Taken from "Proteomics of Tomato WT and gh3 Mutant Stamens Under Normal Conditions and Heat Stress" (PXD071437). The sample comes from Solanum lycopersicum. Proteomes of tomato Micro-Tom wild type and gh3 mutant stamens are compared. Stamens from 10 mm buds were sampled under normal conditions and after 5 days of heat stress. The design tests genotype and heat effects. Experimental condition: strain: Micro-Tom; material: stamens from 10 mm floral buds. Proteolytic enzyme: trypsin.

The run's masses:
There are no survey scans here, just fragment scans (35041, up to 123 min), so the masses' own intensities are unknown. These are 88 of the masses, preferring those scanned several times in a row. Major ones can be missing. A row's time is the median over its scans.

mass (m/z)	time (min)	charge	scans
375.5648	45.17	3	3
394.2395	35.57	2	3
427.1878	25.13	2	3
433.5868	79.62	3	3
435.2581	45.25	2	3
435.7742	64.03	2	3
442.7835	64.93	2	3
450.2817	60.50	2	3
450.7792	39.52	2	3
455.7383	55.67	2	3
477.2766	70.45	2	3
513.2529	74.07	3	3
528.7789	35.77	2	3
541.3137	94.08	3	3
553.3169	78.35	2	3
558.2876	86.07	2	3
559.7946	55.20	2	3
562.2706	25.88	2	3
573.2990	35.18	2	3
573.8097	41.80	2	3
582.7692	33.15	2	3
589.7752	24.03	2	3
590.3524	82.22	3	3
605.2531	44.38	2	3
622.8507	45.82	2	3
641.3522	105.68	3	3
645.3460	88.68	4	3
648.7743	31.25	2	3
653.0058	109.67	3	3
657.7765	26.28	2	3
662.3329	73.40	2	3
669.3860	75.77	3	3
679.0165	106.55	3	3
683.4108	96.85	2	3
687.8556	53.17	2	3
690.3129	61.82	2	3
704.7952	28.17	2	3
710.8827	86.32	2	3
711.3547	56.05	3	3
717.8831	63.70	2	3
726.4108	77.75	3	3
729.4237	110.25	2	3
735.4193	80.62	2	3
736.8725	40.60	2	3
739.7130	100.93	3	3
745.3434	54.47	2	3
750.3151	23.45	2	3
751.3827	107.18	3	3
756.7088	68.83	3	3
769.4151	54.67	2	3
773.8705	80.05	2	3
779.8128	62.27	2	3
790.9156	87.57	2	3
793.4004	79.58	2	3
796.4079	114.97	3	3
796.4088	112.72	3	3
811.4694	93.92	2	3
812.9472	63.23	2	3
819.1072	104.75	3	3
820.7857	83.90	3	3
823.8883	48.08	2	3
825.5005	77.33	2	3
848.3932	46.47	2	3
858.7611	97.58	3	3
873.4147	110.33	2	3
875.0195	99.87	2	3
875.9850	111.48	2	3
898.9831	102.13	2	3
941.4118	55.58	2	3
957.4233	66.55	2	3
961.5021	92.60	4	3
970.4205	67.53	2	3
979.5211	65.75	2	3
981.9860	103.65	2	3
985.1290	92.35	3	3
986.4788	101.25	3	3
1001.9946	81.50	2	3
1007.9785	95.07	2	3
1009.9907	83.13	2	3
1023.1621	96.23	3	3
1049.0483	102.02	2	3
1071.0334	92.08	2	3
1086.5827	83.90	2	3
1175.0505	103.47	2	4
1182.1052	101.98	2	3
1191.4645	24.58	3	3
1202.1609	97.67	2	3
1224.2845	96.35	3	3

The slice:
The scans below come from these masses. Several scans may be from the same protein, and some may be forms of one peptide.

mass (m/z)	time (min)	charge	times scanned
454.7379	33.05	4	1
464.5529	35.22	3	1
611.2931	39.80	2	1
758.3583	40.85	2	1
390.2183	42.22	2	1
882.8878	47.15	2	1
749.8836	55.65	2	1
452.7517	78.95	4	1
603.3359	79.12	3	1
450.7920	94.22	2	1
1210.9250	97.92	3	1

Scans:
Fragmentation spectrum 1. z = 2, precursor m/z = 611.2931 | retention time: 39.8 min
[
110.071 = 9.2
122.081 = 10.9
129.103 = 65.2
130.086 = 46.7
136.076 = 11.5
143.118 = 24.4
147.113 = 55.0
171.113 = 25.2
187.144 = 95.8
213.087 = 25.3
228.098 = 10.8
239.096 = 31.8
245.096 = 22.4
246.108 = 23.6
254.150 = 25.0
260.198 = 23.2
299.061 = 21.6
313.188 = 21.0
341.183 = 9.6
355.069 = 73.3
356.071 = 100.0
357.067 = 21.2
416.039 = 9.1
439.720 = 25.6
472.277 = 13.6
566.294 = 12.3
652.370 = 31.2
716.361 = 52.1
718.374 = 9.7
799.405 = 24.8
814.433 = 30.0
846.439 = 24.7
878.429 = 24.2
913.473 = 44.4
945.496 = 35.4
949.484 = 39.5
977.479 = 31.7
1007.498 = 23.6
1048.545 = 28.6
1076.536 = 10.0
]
Best candidate: SGTIM[+15.9949]PM[+15.9949]PDIK
ID confidence: likely, 75%
Next best: something else, unlikely, 25%
Fragment annotation: 129.103 -> y1-H2O, 147.113 -> y1, 716.361 -> y6, 130.086 -> y1-NH3, 652.370 -> y6-CH4SO, 799.405 -> y7-CH4SO, 246.108 -> b3, 260.198 -> y2, 472.277 -> y4, 228.098 -> b3-H2O, 341.183 -> b4-H2O

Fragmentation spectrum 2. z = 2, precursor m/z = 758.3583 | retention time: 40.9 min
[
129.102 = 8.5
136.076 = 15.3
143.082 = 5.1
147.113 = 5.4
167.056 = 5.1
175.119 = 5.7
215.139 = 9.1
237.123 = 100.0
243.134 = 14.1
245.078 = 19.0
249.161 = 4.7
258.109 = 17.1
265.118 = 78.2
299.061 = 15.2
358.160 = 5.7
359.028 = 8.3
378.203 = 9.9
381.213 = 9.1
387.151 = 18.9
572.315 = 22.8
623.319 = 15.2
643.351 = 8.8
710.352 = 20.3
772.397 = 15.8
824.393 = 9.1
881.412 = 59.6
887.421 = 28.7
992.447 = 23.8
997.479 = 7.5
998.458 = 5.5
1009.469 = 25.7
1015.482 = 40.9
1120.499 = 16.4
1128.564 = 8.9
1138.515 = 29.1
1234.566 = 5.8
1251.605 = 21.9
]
Best candidate: TYLEQGNSGGQSFK
ID confidence: confident, 99%
Next best: none
Fragment annotation: 237.123 -> a2, 265.118 -> b2, 881.412 -> y9, 1138.515 -> y11, 1009.469 -> y10, 992.447 -> y10-NH3, 1251.605 -> y12, 710.352 -> y7, 258.109 -> internal-EQ, 1120.499 -> y11-H2O, 136.076 -> immonium Y, 623.319 -> y6, 243.134 -> internal-LE, 378.203 -> b3, 824.393 -> y8, 381.213 -> y3, 215.139 -> internal-LE-CO, 129.102 -> y1-H2O, 1234.566 -> y12-NH3, 147.113 -> y1

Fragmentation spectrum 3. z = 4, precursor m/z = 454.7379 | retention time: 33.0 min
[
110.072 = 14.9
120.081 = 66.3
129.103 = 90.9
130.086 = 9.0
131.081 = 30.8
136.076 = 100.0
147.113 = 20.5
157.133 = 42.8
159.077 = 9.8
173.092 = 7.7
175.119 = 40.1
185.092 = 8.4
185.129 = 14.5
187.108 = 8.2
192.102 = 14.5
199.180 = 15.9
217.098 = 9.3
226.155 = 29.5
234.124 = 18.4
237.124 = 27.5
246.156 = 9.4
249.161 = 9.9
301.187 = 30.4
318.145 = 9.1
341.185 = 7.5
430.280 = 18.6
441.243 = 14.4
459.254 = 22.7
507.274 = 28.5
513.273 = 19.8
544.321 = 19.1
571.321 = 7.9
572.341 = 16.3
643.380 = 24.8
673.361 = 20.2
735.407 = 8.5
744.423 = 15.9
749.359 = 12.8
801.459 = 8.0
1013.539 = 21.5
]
Best candidate: NFQTSPKPDKENALAR
ID confidence: confident, 99%
Next best: none
Fragment annotation: 120.081 -> immonium F, 175.119 -> y1, 507.274 -> y9++, 1013.539 -> y9, 673.361 -> y6, 544.321 -> y5, 430.280 -> y4, 234.124 -> a2, 246.156 -> y2, 801.459 -> y7, 571.321 -> y10++, 341.185 -> internal-KPD

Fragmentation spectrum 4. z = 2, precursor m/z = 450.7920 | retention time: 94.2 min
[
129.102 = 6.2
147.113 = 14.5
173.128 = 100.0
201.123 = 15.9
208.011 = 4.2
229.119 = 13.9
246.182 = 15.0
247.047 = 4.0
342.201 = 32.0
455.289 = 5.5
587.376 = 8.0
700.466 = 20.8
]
Best candidate: SLLDLLVK
ID confidence: likely, 80%
Next best: something else, unlikely, 20%
Fragment annotation: 173.128 -> a2, 342.201 -> internal-LLD, 700.466 -> y6, 201.123 -> b2, 246.182 -> y2, 147.113 -> y1, 229.119 -> internal-LD, 587.376 -> y5, 129.102 -> y1-H2O, 455.289 -> internal-LLDL

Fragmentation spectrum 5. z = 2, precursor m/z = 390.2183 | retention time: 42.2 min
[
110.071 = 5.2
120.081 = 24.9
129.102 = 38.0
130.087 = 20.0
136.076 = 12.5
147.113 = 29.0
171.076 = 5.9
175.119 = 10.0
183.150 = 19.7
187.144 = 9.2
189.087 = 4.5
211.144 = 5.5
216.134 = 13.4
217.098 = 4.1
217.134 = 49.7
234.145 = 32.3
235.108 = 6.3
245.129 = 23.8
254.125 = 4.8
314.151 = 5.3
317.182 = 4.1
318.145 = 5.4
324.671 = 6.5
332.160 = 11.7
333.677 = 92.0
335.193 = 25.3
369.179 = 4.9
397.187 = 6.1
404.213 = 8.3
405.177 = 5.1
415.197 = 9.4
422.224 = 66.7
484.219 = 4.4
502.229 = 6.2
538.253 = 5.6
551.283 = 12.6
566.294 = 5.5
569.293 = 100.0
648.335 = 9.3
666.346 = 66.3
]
Best candidate: LPFSTSK
ID confidence: confident, 99%
Next best: none
Fragment annotation: 569.293 -> y5, 333.677 -> y6++, 422.224 -> y4, 666.346 -> y6, 217.134 -> internal-PF-CO, 129.102 -> y1-H2O, 234.145 -> y2, 147.113 -> y1, 335.193 -> y3, 120.081 -> immonium F, 245.129 -> internal-PF, 130.087 -> y1-NH3, 183.150 -> a2, 216.134 -> y2-H2O, 551.283 -> y5-H2O, 332.160 -> internal-PFS, 648.335 -> y6-H2O, 404.213 -> y4-H2O, 324.671 -> y6-H2O++, 235.108 -> internal-FS, 171.076 -> internal-ST-H2O, 211.144 -> b2, 314.151 -> internal-PFS-H2O, 189.087 -> internal-ST, 317.182 -> y3-H2O, 217.098 -> internal-FS-H2O

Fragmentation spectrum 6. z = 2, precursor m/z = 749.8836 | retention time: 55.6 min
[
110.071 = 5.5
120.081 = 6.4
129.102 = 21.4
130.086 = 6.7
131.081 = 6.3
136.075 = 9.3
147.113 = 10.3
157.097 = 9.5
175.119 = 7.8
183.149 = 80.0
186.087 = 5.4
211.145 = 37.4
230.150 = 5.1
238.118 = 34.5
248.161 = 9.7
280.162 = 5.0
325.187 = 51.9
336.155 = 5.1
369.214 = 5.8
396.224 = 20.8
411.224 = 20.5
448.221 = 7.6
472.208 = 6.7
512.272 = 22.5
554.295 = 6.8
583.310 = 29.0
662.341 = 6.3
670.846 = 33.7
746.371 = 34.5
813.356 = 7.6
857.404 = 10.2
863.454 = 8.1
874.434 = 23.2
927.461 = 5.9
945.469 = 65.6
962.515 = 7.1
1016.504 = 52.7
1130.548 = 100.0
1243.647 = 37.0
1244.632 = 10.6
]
Best candidate: ASPLNAAQYATYTK
ID confidence: confident, 99%
Next best: none
Fragment annotation: 1130.548 -> y10, 183.149 -> internal-PL-CO, 945.469 -> y8, 1016.504 -> y9, 325.187 -> internal-PLN, 211.145 -> internal-PL, 238.118 -> b3-H2O, 746.371 -> y6, 670.846 -> y12++, 583.310 -> y5, 874.434 -> y7, 512.272 -> y4, 129.102 -> y1-H2O, 396.224 -> internal-PLNA, 411.224 -> y3, 147.113 -> y1, 857.404 -> y7-NH3, 248.161 -> y2, 136.075 -> immonium Y, 554.295 -> b6, 130.086 -> y1-NH3, 131.081 -> a2, 927.461 -> y8-H2O, 369.214 -> b4, 186.087 -> internal-NA, 230.150 -> y2-H2O, 336.155 -> internal-YAT

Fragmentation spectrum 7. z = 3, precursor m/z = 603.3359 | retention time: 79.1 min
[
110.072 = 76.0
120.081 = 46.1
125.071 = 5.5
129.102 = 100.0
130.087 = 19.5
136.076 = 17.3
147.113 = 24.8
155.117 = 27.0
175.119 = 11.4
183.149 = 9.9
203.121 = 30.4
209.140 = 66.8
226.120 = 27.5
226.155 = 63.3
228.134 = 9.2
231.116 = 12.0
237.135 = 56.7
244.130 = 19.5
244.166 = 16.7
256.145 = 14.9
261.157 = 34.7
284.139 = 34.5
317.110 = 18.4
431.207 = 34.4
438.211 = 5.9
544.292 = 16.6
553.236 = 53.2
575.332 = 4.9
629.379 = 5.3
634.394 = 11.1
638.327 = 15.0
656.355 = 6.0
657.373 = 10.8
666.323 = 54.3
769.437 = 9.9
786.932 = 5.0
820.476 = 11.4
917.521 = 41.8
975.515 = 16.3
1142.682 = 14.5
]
Best candidate: HVSNDLPKPWFLLNK
ID confidence: confident, 99%
Next best: none
Fragment annotation: 129.102 -> y1-H2O, 110.072 -> immonium H, 209.140 -> a2, 226.155 -> internal-PK, 237.135 -> b2, 666.323 -> b6, 553.236 -> b5, 120.081 -> immonium F, 917.521 -> y7, 261.157 -> y2, 284.139 -> internal-PW, 431.207 -> internal-PWF, 147.113 -> y1, 244.130 -> y2-NH3, 130.087 -> y1-NH3, 317.110 -> internal-SND, 244.166 -> y4++, 544.292 -> internal-PWFL, 638.327 -> a6, 256.145 -> internal-PW-CO, 1142.682 -> y9, 820.476 -> y6, 634.394 -> y5, 657.373 -> internal-PWFLL, 769.437 -> internal-PKPWFL, 228.134 -> internal-LN, 656.355 -> internal-PKPWF, 438.211 -> b4

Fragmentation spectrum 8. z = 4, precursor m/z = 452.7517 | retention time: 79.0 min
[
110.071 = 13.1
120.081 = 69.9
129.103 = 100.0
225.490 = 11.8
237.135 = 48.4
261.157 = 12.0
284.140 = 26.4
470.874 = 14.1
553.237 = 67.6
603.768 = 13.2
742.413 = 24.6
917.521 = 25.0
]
Same neutral mass as scan 7, at another charge and at about the same time. The peaks in common include scan 7's b2, b5, y2 and y7.
Best candidate: HVSNDLPKPWFLLNK
ID confidence: probable, 90%
Next best: none
Fragment annotation: 129.103 -> y1-H2O, 120.081 -> immonium F, 553.237 -> b5, 237.135 -> b2, 284.140 -> internal-PW, 917.521 -> y7, 110.071 -> immonium H, 261.157 -> y2

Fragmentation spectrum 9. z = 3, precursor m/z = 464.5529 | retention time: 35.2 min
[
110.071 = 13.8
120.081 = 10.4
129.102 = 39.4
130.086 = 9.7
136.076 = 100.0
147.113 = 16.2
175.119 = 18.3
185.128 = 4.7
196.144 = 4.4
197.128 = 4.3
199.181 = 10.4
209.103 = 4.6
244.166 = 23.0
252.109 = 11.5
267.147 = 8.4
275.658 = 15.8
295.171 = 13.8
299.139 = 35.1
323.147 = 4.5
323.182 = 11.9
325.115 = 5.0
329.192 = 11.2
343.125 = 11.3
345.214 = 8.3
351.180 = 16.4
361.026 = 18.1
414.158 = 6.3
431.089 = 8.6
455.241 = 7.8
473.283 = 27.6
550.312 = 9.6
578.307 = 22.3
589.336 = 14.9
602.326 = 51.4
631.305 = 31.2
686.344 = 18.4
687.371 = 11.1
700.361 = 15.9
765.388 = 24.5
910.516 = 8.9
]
Best candidate: ENSGDSVNPFTPK
ID confidence: probable, 90%
Next best: none
Fragment annotation: 129.102 -> y1-H2O, 244.166 -> y2, 686.344 -> y6-NH3, 147.113 -> y1, 589.336 -> y5, 295.171 -> y5++, 120.081 -> immonium F, 130.086 -> y1-NH3, 345.214 -> y3

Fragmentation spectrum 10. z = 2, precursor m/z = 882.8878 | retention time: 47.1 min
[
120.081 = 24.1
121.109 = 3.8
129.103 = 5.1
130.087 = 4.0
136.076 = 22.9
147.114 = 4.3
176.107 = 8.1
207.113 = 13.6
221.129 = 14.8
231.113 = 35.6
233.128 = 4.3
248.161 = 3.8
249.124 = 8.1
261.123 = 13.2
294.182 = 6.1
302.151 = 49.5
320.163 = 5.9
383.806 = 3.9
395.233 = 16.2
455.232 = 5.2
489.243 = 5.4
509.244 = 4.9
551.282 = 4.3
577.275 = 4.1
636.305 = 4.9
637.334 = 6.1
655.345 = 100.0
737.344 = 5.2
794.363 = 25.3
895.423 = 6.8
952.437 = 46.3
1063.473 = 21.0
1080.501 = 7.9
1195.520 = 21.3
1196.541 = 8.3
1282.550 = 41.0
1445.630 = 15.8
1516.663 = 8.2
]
Best candidate: FTAYSDQGTGGEQEFK
ID confidence: confident, 99%
Next best: none
Fragment annotation: 302.151 -> b3-H2O, 952.437 -> y9, 1282.550 -> y12, 231.113 -> b2-H2O, 794.363 -> y7, 120.081 -> immonium F, 136.076 -> immonium Y, 1195.520 -> y11, 1063.473 -> y10-NH3, 1445.630 -> y13, 221.129 -> a2, 1516.663 -> y14, 249.124 -> b2, 1080.501 -> y10, 895.423 -> y8, 294.182 -> y2, 320.163 -> b3, 737.344 -> y6, 129.103 -> y1-H2O, 147.114 -> y1, 551.282 -> y4, 130.087 -> y1-NH3

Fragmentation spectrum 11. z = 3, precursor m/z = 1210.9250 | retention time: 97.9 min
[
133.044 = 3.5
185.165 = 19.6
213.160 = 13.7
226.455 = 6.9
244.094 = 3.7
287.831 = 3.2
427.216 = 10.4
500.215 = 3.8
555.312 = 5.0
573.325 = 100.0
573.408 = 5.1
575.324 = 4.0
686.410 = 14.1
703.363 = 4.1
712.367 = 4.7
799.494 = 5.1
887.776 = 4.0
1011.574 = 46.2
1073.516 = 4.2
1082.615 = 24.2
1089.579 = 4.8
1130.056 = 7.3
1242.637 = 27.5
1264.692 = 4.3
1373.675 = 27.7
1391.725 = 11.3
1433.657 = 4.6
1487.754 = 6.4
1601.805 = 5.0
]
Best candidate: LVADQNALSTHLQSFC[+57.0215]SSANLMC[+57.0215]APDLLPSLEK
ID confidence: probable, 90%
Next best: none
Fragment annotation: 573.325 -> y5, 1011.574 -> y9, 1373.675 -> y12, 1242.637 -> y11, 1082.615 -> y10, 185.165 -> a2, 686.410 -> y6, 213.160 -> b2, 1391.725 -> b13, 799.494 -> y7, 555.312 -> y5-H2O, 712.367 -> b7, 244.094 -> internal-DQ, 133.044 -> immonium C(cam)

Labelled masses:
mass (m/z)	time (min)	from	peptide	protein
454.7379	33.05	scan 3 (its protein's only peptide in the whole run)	NFQTSPKPDKENALAR	LIM zinc-binding domain-containing protein (A0A3Q7IDI7) (rests on one peptide)
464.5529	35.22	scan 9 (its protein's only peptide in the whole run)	ENSGDSVNPFTPK	BURP domain-containing protein (A0A3Q7G979) (rests on one peptide)
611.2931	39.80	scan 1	SGTIM[+15.9949]PM[+15.9949]PDIK (uncertain)	GP2 (or a close relative), if the peptide is right
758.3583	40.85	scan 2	TYLEQGNSGGQSFK	GP2
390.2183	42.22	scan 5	LPFSTSK	GP2 (or a close relative)
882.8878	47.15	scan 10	FTAYSDQGTGGEQEFK	GP2
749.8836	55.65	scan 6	ASPLNAAQYATYTK	GP2 (or a close relative)
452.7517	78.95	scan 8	HVSNDLPKPWFLLNK	GP2 (or a close relative)
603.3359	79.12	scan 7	HVSNDLPKPWFLLNK	GP2 (or a close relative)
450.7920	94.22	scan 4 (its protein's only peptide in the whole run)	SLLDLLVK (uncertain)	UBX domain-containing protein (A0A3Q7FDW9), if the peptide is right (rests on one peptide)
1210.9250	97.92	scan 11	LVADQNALSTHLQSFC[+57.0215]SSANLMC[+57.0215]APDLLPSLEK	GP2

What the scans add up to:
- Scans 2, 5, 6, 7, 8, 10 and 11: 6 peptides of Polygalacturonase non-catalytic subunit AroGP2 (GP2, P93217). These scans cover residues 50-111, 208-237 and 449-455 of its 629 residues. 3 of the peptides could also come from a close relative. Scan 1 may belong here too.